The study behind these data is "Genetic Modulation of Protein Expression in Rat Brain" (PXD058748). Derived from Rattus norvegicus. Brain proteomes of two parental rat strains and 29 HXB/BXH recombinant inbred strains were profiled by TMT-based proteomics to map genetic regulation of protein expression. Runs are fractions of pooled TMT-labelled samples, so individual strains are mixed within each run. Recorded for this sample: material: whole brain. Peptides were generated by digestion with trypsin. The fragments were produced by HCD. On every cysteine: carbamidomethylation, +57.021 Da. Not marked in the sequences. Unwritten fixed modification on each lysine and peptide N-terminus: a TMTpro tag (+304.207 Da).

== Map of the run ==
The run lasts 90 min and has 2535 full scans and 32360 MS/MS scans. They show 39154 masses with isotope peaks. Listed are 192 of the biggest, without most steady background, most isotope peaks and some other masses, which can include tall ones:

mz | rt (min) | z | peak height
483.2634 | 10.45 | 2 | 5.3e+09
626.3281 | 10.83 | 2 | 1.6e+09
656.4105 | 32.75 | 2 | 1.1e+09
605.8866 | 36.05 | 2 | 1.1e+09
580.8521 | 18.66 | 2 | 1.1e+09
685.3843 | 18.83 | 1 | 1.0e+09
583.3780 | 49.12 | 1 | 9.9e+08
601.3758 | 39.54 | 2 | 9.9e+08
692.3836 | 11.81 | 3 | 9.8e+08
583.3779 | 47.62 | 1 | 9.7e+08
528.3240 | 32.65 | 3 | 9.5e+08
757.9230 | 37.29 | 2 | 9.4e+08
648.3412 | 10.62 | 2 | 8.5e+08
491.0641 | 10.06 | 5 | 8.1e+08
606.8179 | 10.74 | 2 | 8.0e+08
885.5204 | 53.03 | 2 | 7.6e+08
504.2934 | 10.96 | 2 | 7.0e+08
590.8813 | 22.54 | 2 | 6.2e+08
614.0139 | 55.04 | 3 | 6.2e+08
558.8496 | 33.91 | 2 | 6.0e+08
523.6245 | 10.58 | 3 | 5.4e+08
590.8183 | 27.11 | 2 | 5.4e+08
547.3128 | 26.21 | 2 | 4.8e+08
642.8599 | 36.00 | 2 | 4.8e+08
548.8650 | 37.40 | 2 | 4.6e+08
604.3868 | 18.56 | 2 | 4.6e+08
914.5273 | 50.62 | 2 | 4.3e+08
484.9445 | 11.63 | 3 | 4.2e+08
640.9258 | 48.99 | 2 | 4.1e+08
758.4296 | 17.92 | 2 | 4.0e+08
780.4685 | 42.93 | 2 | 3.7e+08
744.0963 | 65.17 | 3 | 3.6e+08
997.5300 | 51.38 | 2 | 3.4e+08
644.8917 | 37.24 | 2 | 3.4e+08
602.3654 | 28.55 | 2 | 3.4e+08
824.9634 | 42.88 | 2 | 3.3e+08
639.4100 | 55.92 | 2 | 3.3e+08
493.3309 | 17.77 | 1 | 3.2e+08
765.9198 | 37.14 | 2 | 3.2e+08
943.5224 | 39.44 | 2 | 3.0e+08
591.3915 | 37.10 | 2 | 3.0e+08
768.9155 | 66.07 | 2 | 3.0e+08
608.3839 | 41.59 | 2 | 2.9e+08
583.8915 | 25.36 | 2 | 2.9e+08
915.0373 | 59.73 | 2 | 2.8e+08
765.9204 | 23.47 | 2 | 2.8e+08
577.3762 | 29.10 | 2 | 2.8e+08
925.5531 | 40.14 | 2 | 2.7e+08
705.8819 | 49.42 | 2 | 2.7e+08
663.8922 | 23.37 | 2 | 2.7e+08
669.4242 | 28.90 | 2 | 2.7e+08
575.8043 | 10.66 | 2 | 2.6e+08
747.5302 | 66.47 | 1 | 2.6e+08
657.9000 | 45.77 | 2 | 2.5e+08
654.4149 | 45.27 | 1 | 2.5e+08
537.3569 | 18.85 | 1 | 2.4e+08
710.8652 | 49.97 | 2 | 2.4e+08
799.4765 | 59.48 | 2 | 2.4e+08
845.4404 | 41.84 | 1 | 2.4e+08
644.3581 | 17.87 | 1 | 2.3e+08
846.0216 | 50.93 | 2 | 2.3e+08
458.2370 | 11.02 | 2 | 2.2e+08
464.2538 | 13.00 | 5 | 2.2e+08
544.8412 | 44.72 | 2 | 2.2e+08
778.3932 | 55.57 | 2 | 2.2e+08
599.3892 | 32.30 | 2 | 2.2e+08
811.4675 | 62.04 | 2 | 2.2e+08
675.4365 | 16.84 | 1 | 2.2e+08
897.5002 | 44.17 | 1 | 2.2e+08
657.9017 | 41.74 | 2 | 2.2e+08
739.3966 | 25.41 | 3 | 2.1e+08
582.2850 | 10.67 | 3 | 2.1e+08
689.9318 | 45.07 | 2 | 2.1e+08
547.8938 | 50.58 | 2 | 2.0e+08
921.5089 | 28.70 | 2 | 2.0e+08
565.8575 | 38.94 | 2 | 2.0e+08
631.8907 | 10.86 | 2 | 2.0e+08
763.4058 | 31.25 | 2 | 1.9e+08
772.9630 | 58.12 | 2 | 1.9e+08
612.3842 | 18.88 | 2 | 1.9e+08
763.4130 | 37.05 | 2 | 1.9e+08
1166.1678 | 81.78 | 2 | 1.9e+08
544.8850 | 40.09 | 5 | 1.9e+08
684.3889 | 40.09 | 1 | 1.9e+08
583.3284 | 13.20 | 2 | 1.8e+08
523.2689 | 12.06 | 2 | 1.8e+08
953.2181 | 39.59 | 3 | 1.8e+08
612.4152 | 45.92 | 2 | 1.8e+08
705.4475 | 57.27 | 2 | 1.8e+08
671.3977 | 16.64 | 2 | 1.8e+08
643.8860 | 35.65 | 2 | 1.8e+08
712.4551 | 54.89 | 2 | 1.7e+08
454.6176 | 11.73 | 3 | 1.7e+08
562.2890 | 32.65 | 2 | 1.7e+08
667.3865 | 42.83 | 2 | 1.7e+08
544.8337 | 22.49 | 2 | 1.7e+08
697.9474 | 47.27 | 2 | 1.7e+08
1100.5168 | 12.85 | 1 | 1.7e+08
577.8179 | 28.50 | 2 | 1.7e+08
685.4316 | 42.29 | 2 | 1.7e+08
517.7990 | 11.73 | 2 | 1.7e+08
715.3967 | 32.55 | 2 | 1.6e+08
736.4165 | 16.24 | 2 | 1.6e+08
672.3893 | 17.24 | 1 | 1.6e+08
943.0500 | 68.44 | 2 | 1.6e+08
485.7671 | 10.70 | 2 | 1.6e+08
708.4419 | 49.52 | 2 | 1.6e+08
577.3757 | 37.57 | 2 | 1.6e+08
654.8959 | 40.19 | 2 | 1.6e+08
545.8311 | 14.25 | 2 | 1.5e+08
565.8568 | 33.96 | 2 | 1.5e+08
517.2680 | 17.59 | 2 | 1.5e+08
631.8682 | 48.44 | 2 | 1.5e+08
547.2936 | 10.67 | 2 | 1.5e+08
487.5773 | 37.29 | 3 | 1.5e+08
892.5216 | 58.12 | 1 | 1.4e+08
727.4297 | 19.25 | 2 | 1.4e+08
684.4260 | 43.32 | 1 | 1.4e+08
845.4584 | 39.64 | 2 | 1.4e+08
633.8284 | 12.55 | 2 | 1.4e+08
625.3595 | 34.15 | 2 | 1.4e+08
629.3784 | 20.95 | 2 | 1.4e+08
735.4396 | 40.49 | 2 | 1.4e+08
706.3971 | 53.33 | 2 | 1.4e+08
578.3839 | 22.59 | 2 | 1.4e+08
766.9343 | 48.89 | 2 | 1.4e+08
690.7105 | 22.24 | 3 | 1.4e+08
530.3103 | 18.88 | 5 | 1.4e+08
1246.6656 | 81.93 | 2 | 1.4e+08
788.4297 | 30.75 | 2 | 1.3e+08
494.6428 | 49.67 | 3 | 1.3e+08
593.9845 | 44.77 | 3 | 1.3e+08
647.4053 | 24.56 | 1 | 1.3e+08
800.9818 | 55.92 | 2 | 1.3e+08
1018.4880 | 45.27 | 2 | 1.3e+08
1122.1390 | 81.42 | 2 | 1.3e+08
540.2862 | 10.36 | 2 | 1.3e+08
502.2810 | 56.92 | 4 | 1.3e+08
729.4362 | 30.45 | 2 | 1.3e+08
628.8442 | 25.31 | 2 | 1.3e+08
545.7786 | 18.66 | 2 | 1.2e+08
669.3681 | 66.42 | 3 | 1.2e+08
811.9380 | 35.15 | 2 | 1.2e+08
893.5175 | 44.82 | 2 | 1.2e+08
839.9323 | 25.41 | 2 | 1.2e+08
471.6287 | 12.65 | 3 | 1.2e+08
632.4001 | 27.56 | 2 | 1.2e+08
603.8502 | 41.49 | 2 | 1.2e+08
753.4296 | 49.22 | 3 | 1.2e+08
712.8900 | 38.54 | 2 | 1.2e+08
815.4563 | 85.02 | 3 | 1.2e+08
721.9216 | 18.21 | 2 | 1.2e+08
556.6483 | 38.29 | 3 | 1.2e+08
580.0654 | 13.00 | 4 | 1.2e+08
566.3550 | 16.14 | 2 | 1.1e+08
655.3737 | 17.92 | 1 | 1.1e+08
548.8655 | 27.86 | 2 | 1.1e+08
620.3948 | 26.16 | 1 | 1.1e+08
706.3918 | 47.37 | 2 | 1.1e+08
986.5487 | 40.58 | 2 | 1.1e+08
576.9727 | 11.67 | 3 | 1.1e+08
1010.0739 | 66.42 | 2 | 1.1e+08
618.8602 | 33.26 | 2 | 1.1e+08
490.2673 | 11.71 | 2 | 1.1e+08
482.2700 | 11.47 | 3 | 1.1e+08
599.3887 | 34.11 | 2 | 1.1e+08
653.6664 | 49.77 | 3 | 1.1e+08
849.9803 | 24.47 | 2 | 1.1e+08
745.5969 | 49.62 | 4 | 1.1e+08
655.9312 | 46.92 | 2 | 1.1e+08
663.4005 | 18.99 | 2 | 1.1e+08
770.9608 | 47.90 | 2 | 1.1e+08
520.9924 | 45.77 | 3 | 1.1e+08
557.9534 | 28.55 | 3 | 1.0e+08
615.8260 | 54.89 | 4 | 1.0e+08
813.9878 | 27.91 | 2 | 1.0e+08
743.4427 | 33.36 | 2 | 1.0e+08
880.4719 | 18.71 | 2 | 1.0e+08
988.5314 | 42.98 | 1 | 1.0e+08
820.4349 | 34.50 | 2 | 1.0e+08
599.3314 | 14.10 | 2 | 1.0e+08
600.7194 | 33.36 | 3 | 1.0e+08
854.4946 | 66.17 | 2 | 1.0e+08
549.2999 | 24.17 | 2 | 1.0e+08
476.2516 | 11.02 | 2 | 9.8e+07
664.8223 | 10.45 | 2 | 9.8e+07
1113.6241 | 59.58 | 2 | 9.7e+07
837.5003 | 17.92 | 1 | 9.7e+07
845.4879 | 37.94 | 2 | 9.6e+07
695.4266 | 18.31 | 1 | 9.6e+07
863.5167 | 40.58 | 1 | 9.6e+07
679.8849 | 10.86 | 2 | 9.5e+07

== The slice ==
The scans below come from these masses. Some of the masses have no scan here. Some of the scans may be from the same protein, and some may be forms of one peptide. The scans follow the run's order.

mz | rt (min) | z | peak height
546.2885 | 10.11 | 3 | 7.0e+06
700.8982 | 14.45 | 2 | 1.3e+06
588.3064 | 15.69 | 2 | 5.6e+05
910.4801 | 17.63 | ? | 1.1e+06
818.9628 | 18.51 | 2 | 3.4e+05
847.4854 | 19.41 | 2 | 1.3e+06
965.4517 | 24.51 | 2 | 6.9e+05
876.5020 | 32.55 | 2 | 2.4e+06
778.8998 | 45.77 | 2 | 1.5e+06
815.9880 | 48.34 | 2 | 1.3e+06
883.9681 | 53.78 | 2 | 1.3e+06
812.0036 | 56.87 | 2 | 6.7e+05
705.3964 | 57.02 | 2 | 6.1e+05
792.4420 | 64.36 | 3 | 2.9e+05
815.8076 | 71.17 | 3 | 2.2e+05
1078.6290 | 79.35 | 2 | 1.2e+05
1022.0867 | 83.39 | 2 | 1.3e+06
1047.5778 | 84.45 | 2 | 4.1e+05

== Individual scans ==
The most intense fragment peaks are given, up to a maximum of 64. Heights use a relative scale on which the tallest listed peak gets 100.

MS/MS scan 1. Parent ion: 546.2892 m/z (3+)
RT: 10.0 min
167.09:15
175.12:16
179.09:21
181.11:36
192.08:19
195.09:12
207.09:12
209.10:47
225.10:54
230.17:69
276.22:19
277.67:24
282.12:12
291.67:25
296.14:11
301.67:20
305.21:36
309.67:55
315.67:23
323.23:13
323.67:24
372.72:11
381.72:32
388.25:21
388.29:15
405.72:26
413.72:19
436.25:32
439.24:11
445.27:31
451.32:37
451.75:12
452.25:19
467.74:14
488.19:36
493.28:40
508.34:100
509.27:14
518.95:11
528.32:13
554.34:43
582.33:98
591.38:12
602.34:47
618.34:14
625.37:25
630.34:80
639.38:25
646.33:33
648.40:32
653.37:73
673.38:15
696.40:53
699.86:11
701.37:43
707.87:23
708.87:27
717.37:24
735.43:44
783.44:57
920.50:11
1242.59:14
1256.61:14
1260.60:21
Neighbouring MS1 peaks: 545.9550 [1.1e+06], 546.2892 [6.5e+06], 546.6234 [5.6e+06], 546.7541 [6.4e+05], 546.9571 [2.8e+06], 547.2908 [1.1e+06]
Peaks accounted for: 451.32 (y1); 508.34 (y2); 639.38 (y3); 696.40 (y4); 783.44 (y5); 920.50 (y6); 452.25 (b1); 509.27 (b2); 646.33 (b3); 323.67 (b3++); 717.37 (b4); 451.75 (y6-H2O++); 445.27 (b2-CH4SO); 582.33 (b3-CH4SO); 653.37 (b4-CH4SO); 618.34 (a3); 282.12 (HSG internal); 296.14 (AHS internal); 305.21 (whole tag)
Proposed peptides:
#1 M[+15.9949]GHAHSGMGK: very strong, 98%
Protein: Synapsin-1 (Syn1, P09951)

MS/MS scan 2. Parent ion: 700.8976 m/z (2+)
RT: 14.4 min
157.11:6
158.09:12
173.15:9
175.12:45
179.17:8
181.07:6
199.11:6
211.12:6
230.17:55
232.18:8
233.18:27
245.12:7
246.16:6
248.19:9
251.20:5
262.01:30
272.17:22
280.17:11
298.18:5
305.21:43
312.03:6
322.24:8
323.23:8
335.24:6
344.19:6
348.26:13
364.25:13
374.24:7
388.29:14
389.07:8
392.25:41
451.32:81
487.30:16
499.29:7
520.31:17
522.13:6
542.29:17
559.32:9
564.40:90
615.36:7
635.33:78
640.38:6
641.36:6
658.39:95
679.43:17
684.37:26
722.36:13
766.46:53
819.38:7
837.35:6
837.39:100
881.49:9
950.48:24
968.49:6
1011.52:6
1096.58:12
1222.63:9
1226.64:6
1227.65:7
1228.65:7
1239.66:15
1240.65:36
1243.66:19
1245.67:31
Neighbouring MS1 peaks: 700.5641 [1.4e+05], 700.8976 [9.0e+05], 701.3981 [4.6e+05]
Peaks accounted for: 451.32 (y1); 564.40 (y2); 679.43 (y3); 766.46 (y4); 881.49 (y5); 392.25 (b1); 520.31 (b2); 635.33 (b3); 722.36 (b4); 837.39 (b5); 950.48 (b6); 819.38 (b5-H2O); 364.25 (a1); 305.21 (whole tag)
Proposed peptides:
#1 SQDSDLK: very strong, 99%
Protein: 1-phosphatidylinositol 3-phosphate 5-kinase (Pikfyve, A0A8I5YBG1)

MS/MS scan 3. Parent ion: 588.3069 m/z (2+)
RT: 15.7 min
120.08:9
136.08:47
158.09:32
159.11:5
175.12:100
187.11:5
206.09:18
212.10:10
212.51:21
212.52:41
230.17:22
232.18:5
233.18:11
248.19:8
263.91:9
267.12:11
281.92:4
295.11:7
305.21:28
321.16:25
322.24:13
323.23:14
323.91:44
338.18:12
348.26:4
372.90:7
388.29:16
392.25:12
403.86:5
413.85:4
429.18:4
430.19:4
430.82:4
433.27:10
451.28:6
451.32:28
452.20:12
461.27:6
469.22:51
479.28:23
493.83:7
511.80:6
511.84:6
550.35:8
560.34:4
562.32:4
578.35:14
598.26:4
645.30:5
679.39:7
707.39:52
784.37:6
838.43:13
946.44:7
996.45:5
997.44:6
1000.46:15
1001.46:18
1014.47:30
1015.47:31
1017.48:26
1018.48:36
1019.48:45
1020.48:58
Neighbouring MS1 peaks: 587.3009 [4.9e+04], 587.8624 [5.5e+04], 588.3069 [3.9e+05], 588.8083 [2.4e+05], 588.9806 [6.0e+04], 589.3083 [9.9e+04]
Peaks accounted for: 175.12 (y1); 338.18 (y2); 469.22 (y3); 598.26 (y4); 784.37 (y6); 392.25 (b1); 479.28 (b2); 578.35 (b3); 707.39 (b4); 838.43 (b5); 158.09 (y1-NH3); 321.16 (y2-NH3); 452.20 (y3-NH3); 461.27 (b2-H2O); 560.34 (b3-H2O); 451.28 (a2); 550.35 (a3); 679.39 (a4); 136.08 (Imm-Y); 305.21 (whole tag)
Proposed peptides:
#1 SSVEMYR: very strong, 99%
Protein: 1-phosphatidylinositol 4,5-bisphosphate phosphodiesterase beta-4 (Plcb4, Q9QW07) (or a close relative)

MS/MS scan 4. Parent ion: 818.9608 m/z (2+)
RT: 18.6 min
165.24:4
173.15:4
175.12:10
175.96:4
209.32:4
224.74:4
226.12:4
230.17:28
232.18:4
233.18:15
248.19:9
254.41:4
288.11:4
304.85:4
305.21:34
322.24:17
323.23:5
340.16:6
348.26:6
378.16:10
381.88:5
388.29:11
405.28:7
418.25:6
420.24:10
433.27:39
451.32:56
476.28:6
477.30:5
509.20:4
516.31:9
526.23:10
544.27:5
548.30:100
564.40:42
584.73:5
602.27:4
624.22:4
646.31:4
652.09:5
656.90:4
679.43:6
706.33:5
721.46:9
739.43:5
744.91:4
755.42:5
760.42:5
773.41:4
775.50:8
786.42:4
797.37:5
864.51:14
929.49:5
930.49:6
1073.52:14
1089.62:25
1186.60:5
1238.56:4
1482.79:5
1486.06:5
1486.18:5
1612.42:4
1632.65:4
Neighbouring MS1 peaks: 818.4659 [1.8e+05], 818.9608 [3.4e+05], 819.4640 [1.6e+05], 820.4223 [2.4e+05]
Peaks accounted for: 451.32 (y1); 564.40 (y2); 679.43 (y3); 864.51 (y5); 1089.62 (y7); 433.27 (b1); 548.30 (b2); 773.41 (b4); 1073.52 (b7); 1186.60 (b8); 405.28 (a1); 226.12 (PQ internal); 340.16 (PQN internal); 526.23 (PQNAD internal); 305.21 (whole tag)
Proposed peptides:
#1 QDPQNADLK: very strong, 99%
Protein: PHD finger protein 21A (Phf21a, F1M6K4)

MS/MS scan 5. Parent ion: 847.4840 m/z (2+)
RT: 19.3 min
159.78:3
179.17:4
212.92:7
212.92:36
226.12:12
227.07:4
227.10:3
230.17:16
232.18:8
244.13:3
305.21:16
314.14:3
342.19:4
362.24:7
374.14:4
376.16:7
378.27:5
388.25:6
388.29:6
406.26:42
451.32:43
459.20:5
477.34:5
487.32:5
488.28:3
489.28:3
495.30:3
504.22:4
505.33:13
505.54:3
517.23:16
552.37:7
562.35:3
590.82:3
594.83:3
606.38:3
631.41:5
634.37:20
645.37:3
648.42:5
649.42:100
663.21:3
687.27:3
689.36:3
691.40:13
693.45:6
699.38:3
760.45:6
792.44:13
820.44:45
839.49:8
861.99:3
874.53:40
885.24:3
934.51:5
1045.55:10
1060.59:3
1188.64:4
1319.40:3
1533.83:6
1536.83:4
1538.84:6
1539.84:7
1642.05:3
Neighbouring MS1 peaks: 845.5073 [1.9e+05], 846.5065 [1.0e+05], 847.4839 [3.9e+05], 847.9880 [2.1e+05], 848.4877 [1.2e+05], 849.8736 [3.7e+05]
Peaks accounted for: 451.32 (y1); 552.37 (y2); 649.42 (y3); 874.53 (y5); 1060.59 (y7); 406.26 (b1); 505.33 (b2); 634.37 (b3); 691.40 (b4); 820.44 (b5); 1045.55 (b7); 631.41 (y3-H2O); 760.45 (y4-NH3); 487.32 (b2-H2O); 378.27 (a1); 477.34 (a2); 606.38 (a3); 792.44 (a5); 226.12 (PQ internal); 227.10 (EP internal); 305.21 (whole tag)
Proposed peptides:
#1 TVEGEPQPTK: very strong, 99%
Protein: 1-phosphatidylinositol 3-phosphate 5-kinase (Pikfyve, A0A8I5YBG1)

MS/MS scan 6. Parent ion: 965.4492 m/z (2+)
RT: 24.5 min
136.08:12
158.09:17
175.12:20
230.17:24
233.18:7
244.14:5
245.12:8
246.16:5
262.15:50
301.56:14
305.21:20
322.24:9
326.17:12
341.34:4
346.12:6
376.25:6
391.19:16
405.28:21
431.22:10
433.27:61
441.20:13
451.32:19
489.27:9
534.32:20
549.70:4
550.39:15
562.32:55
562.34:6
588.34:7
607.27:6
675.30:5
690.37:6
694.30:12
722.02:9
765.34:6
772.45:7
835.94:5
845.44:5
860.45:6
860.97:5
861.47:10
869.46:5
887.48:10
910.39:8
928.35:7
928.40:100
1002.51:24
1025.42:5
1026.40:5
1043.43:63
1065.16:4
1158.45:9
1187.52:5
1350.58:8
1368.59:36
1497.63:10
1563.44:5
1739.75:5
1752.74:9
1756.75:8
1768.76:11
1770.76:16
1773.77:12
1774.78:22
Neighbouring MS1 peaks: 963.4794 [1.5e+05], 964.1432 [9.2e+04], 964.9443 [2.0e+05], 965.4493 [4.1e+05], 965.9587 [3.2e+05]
Peaks accounted for: 175.12 (y1); 262.15 (y2); 391.19 (y3); 607.27 (y5); 694.30 (y6); 765.34 (y7); 928.40 (y8); 1043.43 (y9); 1158.45 (y10); 1368.59 (y12); 1497.63 (y13); 433.27 (b1); 562.32 (b2); 772.45 (b4); 887.48 (b5); 1002.51 (b6); 158.09 (y1-NH3); 244.14 (y2-H2O); 245.12 (y2-NH3); 910.39 (y8-H2O); 1025.42 (y9-H2O); 1026.40 (y9-NH3); 1350.58 (y12-H2O); 405.28 (a1); 534.32 (a2); 326.17 (PLD internal); 346.12 (SEE internal); 441.20 (PLDD internal); 675.30 (PLDDYA internal); 136.08 (Imm-Y); 305.21 (whole tag)
Proposed peptides:
#1 QEPLDDYASSEESR: strong, 90%
Protein: RCG45481, isoform CRA_a (Asb6, A6JU06)

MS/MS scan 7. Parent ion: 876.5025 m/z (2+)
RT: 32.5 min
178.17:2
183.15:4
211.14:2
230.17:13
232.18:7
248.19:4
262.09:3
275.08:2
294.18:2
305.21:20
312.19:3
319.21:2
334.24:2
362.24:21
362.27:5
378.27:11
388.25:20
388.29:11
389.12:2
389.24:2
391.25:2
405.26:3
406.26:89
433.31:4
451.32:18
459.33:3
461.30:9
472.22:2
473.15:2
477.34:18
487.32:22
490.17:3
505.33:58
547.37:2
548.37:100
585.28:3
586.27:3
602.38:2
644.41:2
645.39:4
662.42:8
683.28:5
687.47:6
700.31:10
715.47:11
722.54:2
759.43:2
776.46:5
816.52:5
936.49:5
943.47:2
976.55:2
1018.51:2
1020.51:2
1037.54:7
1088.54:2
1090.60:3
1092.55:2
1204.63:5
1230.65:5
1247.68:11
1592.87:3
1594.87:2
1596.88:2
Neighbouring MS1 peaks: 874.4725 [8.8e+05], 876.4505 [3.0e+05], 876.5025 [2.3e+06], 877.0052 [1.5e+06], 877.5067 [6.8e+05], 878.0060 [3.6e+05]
Peaks accounted for: 451.32 (y1); 548.37 (y2); 662.42 (y3); 776.46 (y4); 936.49 (y5); 1037.54 (y6); 1247.68 (y8); 406.26 (b1); 505.33 (b2); 602.38 (b3); 715.47 (b4); 816.52 (b5); 976.55 (b6); 1090.60 (b7); 1204.63 (b8); 433.31 (y1-H2O); 644.41 (y3-H2O); 645.39 (y3-NH3); 759.43 (y4-NH3); 1020.51 (y6-NH3); 1230.65 (y8-NH3); 487.32 (b2-H2O); 378.27 (a1); 477.34 (a2); 687.47 (a4); 183.15 (PL-CO internal); 211.14 (PL internal); 262.09 (TC internal); 275.08 (CN internal); 294.18 (PLT-H2O internal); 312.19 (PLT internal); 389.12 (CNN internal); 472.22 (PLTC internal); 490.17 (TCNN internal); 586.27 (PLTCN internal); 700.31 (PLTCNN internal); 305.21 (whole tag)
Proposed peptides:
#1 TVPLTCNNPK: very strong, 99%
Protein: Alpha-1-inhibitor 3 (A1i3, P14046) (or a close relative)

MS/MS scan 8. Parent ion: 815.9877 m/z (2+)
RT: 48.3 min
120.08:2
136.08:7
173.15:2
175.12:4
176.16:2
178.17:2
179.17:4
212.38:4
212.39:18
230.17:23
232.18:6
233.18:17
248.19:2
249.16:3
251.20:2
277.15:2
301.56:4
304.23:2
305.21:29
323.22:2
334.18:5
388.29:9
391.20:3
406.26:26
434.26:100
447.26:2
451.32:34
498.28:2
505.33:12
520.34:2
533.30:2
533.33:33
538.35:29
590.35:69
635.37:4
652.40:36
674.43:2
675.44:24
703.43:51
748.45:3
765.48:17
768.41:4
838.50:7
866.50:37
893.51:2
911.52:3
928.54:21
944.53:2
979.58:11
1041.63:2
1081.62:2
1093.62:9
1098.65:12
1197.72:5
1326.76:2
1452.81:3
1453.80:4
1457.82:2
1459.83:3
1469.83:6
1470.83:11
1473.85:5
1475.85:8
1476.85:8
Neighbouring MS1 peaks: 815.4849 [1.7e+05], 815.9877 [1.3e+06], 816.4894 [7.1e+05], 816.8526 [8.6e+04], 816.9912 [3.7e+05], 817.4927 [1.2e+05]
Peaks accounted for: 451.32 (y1); 538.35 (y2); 652.40 (y3); 765.48 (y4); 928.54 (y5); 1041.63 (y6); 1098.65 (y7); 1197.72 (y8); 434.26 (b1); 533.33 (b2); 590.35 (b3); 703.43 (b4); 866.50 (b5); 979.58 (b6); 1093.62 (b7); 520.34 (y2-H2O); 635.37 (y3-NH3); 748.45 (y4-NH3); 911.52 (y5-NH3); 1081.62 (y7-NH3); 406.26 (a1); 505.33 (a2); 675.44 (a4); 838.50 (a5); 249.16 (IY-CO internal); 277.15 (IY internal); 334.18 (GIY internal); 391.20 (YLN internal); 447.26 (GIYL internal); 136.08 (Imm-Y); 305.21 (whole tag)
Proposed peptides:
#1 EVGIYLNSK: very strong, 99%
Protein: Complement component receptor 1-like protein (Cr1l, Q63135)

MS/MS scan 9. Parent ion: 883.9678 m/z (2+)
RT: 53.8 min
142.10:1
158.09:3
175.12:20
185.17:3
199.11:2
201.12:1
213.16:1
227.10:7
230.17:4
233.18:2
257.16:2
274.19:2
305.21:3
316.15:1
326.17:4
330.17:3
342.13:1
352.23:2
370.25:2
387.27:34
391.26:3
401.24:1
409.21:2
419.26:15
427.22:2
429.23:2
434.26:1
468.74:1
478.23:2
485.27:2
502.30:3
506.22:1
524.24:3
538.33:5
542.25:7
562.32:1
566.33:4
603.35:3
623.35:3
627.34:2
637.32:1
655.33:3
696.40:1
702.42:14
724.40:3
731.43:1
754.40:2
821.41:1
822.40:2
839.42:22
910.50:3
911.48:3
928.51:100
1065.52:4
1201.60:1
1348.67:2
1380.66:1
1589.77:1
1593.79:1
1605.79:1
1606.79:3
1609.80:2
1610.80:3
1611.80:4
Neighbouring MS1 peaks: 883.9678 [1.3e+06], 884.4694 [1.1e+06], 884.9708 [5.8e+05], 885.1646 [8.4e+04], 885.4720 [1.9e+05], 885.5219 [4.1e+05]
Peaks accounted for: 175.12 (y1); 274.19 (y2); 387.27 (y3); 502.30 (y4); 603.35 (y5); 702.42 (y6); 928.51 (y8); 1201.60 (y11); 1348.67 (y12); 419.26 (b1); 566.33 (b2); 623.35 (b3); 724.40 (b4); 839.42 (b5); 1065.52 (b7); 1380.66 (b10); 158.09 (y1-NH3); 257.16 (y2-NH3); 370.25 (y3-NH3); 485.27 (y4-NH3); 910.50 (y8-H2O); 911.48 (y8-NH3); 821.41 (b5-H2O); 822.40 (b5-NH3); 391.26 (a1); 538.33 (a2); 696.40 (a4); 185.17 (LV-CO internal); 199.11 (PE-CO internal); 201.12 (VT internal); 213.16 (LV internal); 227.10 (PE internal); 316.15 (VTD internal); 326.17 (PEV internal); 330.17 (EVT internal); 342.13 (DPE internal); 427.22 (PEVT internal); 429.23 (VTDL internal); 542.25 (PEVTD internal); 655.33 (PEVTDL internal); 305.21 (whole tag)
Proposed peptides:
#1 NFGTDPEVTDLVR: very strong, 99%
Protein: Carboxypeptidase D (Cpd, Q9JHW1)

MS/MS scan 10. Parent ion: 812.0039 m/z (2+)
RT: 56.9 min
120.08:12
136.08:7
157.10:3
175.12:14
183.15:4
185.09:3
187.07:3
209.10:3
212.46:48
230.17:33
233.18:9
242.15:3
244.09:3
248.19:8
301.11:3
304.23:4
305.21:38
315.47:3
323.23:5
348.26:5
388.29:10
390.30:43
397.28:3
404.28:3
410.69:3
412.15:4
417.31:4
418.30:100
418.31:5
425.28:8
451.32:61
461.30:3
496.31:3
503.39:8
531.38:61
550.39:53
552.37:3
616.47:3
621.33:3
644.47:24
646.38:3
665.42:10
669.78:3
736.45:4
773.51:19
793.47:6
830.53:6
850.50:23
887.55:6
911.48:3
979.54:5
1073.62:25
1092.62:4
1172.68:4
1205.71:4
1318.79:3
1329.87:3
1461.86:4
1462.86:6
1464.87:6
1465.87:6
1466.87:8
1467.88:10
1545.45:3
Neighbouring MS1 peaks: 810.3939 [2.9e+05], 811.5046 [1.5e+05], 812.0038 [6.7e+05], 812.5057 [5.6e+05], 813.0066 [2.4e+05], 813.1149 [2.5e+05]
Peaks accounted for: 451.32 (y1); 550.39 (y2); 665.42 (y3); 736.45 (y4); 793.47 (y5); 850.50 (y6); 979.54 (y7); 1092.62 (y8); 1205.71 (y9); 418.30 (b1); 531.38 (b2); 644.47 (b3); 773.51 (b4); 830.53 (b5); 887.55 (b6); 1073.62 (b8); 1172.68 (b9); 390.30 (a1); 503.39 (a2); 616.47 (a3); 187.07 (EG internal); 244.09 (EGG internal); 301.11 (GGAD internal); 305.21 (whole tag)
Proposed peptides:
#1 LLLEGGADVK: very strong, 99%
Protein: RCG45481, isoform CRA_a (Asb6, A6JU06)

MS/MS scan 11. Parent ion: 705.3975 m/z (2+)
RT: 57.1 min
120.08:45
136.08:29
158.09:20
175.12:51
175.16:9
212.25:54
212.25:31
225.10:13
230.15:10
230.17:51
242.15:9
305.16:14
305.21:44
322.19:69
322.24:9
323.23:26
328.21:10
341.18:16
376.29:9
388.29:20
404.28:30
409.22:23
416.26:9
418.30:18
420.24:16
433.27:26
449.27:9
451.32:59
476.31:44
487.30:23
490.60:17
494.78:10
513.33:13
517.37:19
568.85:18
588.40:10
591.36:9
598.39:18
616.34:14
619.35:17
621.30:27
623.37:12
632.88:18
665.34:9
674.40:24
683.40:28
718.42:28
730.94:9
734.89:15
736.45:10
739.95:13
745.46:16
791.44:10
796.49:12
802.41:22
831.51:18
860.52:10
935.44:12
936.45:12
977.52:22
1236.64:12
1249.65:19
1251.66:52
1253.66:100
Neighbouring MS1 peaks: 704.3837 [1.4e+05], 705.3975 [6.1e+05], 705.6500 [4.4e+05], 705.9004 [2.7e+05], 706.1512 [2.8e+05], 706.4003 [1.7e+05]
Peaks accounted for: 175.12 (y1); 322.19 (y2); 791.44 (y6); 977.52 (y7); 433.27 (b1); 619.35 (b2); 718.42 (b3); 831.51 (b4); 158.09 (y1-NH3); 305.16 (y2-NH3); 591.36 (a2); 120.08 (Imm-F); 305.21 (whole tag)
Proposed peptides:
#1 QWVIQEFR: very strong, 99%
Protein: Protein farnesyltransferase/geranylgeranyltransferase type-1 subunit alpha (Fnta, Q04631)

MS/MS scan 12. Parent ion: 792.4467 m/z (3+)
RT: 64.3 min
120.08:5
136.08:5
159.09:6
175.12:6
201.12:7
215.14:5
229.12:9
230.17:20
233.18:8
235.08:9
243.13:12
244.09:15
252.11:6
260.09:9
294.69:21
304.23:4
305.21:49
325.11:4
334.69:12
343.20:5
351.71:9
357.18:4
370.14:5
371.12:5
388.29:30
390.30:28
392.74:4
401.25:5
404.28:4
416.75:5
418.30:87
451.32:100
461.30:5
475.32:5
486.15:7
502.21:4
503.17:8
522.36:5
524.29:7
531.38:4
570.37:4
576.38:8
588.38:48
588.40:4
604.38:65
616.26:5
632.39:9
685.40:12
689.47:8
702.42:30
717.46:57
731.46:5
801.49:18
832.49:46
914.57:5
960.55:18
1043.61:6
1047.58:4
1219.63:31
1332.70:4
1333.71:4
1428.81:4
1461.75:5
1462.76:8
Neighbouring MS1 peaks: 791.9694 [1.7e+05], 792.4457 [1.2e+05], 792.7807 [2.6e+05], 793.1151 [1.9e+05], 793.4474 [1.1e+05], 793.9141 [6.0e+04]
Peaks accounted for: 451.32 (y1); 588.38 (y2); 294.69 (y2++); 702.42 (y3); 351.71 (y3++); 801.49 (y4); 401.25 (y4++); 914.57 (y5); 1043.61 (y6); 418.30 (b1); 604.38 (b2); 717.46 (b3); 832.49 (b4); 960.55 (b5); 1047.58 (b6); 1219.63 (b8); 1332.70 (b9); 1461.75 (b10); 570.37 (y2-H2O); 685.40 (y3-NH3); 343.20 (y3-NH3++); 392.74 (y4-NH3++); 390.30 (a1); 576.38 (a2); 689.47 (a3); 201.12 (ID-CO internal); 215.14 (IE-CO internal); 229.12 (ID internal); 243.13 (IE internal); 244.09 (DQ internal); 252.11 (NH internal); 260.09 (SGD internal); 357.18 (IDQ internal); 159.09 (Imm-W); 305.21 (whole tag); 1333.71 (b9 iso1); 1462.76 (b10 iso1)
Proposed peptides:
#1 LWIDQSGDIEIVNHK: very strong, 99%
Protein: Oxysterol-binding protein (Osbp2, D3ZHG4)

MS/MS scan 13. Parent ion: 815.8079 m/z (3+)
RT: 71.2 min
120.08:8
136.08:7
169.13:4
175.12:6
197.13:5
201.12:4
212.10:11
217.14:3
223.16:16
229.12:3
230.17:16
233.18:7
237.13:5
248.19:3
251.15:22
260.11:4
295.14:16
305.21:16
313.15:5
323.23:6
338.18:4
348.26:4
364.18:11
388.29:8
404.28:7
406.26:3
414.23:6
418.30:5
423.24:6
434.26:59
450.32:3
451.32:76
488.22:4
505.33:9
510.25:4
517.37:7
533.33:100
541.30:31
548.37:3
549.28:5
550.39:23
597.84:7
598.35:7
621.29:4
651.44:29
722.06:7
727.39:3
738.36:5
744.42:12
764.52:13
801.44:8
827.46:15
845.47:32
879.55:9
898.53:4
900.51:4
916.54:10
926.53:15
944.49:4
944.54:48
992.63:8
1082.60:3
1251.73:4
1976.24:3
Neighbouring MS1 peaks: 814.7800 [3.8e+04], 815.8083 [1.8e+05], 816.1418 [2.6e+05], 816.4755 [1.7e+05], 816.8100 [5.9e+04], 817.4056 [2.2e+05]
Peaks accounted for: 451.32 (y1); 550.39 (y2); 651.44 (y3); 764.52 (y4); 879.55 (y5); 992.63 (y6); 1251.73 (y8); 434.26 (b1); 533.33 (b2); 744.42 (b4); 845.47 (b5); 944.54 (b6); 541.30 (b7++); 597.84 (b8++); 727.39 (b10++); 827.46 (b5-H2O); 926.53 (b6-H2O); 406.26 (a1); 505.33 (a2); 916.54 (a6); 169.13 (VP-CO internal); 197.13 (VP internal); 201.12 (TV internal); 212.10 (PN internal); 223.16 (HL-CO internal); 229.12 (LD internal); 237.13 (VH internal); 251.15 (HL internal); 260.11 (MQ internal); 295.14 (PNT-H2O internal); 313.15 (PNT internal); 338.18 (TVH internal); 488.22 (MQLD internal); 510.25 (HLMQ internal); 549.28 (PNTVH internal); 305.21 (whole tag); 598.35 (b8++ iso1)
Proposed peptides:
#1 EVPNTVHLMQLDITVK: very strong, 99%
Protein: NADH dehydrogenase [ubiquinone] 1 alpha subcomplex subunit 6 (Ndufa6, D4A3V2)

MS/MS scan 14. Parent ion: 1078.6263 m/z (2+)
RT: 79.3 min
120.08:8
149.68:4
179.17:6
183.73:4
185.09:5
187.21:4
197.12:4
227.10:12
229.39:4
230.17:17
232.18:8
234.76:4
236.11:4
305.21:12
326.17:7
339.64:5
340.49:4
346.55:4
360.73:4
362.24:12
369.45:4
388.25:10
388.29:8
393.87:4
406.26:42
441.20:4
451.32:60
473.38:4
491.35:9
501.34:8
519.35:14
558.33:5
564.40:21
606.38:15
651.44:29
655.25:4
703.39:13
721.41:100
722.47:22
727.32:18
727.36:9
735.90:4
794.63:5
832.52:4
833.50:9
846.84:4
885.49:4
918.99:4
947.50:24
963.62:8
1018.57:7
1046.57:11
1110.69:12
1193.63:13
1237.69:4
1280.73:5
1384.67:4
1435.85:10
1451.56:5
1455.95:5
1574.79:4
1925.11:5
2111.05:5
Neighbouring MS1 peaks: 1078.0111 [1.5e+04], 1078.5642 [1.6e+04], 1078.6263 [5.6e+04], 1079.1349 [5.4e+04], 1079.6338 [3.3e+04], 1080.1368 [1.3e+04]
Peaks accounted for: 451.32 (y1); 564.40 (y2); 651.44 (y3); 722.47 (y4); 963.62 (y6); 1110.69 (y7); 1435.85 (y10); 406.26 (b1); 519.35 (b2); 606.38 (b3); 721.41 (b4); 947.50 (b6); 1046.57 (b7); 1193.63 (b8); 832.52 (y5-H2O); 833.50 (y5-NH3); 501.34 (b2-H2O); 703.39 (b4-H2O); 491.35 (a2); 1018.57 (a7); 227.10 (PE internal); 326.17 (PEV internal); 441.20 (DPEV internal); 120.08 (Imm-F); 305.21 (whole tag)
Proposed peptides:
#1 TISDPEVFLQASLK: very strong, 99%
Protein: Rho guanine nucleotide exchange factor 7 (Arhgef7, A0A8I6AP31)

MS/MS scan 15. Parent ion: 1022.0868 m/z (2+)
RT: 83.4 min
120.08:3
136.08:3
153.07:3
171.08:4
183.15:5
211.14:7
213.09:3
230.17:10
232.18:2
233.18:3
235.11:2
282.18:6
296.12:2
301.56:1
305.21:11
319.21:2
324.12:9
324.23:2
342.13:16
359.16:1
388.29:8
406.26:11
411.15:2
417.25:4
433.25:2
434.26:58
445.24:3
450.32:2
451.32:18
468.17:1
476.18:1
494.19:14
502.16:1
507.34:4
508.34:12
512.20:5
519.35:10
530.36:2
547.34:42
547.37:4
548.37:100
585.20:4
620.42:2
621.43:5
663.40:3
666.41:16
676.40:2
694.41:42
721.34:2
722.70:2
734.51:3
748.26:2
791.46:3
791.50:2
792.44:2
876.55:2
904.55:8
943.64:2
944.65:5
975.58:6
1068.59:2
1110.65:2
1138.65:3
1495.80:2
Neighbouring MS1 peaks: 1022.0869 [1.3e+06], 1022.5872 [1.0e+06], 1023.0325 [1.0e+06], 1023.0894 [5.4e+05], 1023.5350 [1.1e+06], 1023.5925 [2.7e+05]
Peaks accounted for: 451.32 (y1); 548.37 (y2); 663.40 (y3); 792.44 (y4); 1068.59 (y6); 434.26 (b1); 547.34 (b2); 694.41 (b3); 791.46 (b4); 904.55 (b5); 975.58 (b6); 1138.65 (b7); 1495.80 (b10); 530.36 (y2-H2O); 676.40 (b3-H2O); 406.26 (a1); 519.35 (a2); 666.41 (a3); 876.55 (a5); 1110.65 (a7); 183.15 (PL-CO internal); 211.14 (PL internal); 213.09 (DP internal); 235.11 (AY internal); 282.18 (PLA internal); 324.12 (EDP-H2O internal); 342.13 (EDP internal); 445.24 (PLAY internal); 120.08 (Imm-F); 136.08 (Imm-Y); 305.21 (whole tag)
Proposed peptides:
#1 ELFPLAYIEDPK: very strong, 99%
Protein: Alpha-1-inhibitor 3 (A1i3, P14046) (or a close relative)

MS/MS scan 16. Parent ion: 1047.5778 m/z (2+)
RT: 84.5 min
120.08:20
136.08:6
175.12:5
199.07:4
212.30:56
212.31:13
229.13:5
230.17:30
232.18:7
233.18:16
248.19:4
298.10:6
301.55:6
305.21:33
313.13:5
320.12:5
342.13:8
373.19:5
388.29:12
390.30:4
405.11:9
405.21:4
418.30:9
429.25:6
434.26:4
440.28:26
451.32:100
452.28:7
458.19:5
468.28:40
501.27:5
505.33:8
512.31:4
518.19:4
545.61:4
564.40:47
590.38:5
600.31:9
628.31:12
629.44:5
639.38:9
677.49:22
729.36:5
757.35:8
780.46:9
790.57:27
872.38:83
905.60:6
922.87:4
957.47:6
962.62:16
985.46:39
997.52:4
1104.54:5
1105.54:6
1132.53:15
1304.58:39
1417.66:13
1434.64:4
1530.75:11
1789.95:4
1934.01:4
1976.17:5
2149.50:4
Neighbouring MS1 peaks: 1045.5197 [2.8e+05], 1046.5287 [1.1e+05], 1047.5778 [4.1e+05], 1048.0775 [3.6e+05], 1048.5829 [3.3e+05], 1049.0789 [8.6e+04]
Peaks accounted for: 451.32 (y1); 564.40 (y2); 677.49 (y3); 790.57 (y4); 905.60 (y5); 962.62 (y6); 468.28 (b1); 628.31 (b2); 757.35 (b3); 872.38 (b4); 985.46 (b5); 1132.53 (b6); 1304.58 (b8); 1417.66 (b9); 1530.75 (b10); 440.28 (a1); 600.31 (a2); 729.36 (a3); 957.47 (a5); 1104.54 (a6); 320.12 (FGD internal); 405.11 (CED internal); 518.19 (CEDL internal); 120.08 (Imm-F); 136.08 (Imm-Y); 305.21 (whole tag); 1105.54 (a6 iso1)
Proposed peptides:
#1 YCEDLFGDLLLK: very strong, 99%
Protein: 1-phosphatidylinositol 4,5-bisphosphate phosphodiesterase beta-4 (Plcb4, Q9QW07)

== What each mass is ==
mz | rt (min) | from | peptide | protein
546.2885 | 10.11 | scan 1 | M[+15.9949]GHAHSGMGK | Syn1
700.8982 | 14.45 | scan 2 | SQDSDLK | Pikfyve
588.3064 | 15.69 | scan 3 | SSVEMYR | Plcb4 (or a close relative)
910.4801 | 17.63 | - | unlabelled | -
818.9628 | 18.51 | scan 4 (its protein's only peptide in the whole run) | QDPQNADLK | Phf21a (rests on one peptide)
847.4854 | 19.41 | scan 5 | TVEGEPQPTK | Pikfyve
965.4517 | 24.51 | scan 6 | QEPLDDYASSEESR | Asb6
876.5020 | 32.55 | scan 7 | TVPLTCNNPK | A1i3 (or a close relative)
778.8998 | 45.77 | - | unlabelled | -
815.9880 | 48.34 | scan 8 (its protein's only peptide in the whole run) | EVGIYLNSK | Cr1l (rests on one peptide)
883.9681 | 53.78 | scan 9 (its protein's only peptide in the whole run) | NFGTDPEVTDLVR | Cpd (rests on one peptide)
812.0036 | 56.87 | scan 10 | LLLEGGADVK | Asb6
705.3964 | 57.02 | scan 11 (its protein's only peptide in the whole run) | QWVIQEFR | Fnta (rests on one peptide)
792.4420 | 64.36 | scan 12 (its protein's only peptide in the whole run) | LWIDQSGDIEIVNHK | Osbp2 (rests on one peptide)
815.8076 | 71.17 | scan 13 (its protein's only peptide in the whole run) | EVPNTVHLMQLDITVK | Ndufa6 (rests on one peptide)
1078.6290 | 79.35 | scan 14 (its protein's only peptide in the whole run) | TISDPEVFLQASLK | Arhgef7 (rests on one peptide)
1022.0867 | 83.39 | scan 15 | ELFPLAYIEDPK | A1i3 (or a close relative)
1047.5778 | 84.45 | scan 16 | YCEDLFGDLLLK | Plcb4

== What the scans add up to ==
- Scans 2 and 5: 2 peptides of 1-phosphatidylinositol 3-phosphate 5-kinase (Pikfyve, A0A8I5YBG1). These scans cover residues 178-184 and 1760-1769 of its 2129 residues.
- Scans 3 and 16: 2 peptides of 1-phosphatidylinositol 4,5-bisphosphate phosphodiesterase beta-4 (Plcb4, Q9QW07). These scans cover residues 341-347 and 423-434 of its 1175 residues. 1 of the peptides could also come from a close relative.
- Scans 6 and 10: 2 peptides of RCG45481, isoform CRA_a (Asb6, A6JU06). These scans cover residues 33-46 and 193-202 of its 418 residues.
- Scans 7 and 15: 2 peptides of Alpha-1-inhibitor 3 (A1i3, P14046). These scans cover residues 160-171 and 1350-1359 of its 1477 residues. Each could also come from a close relative.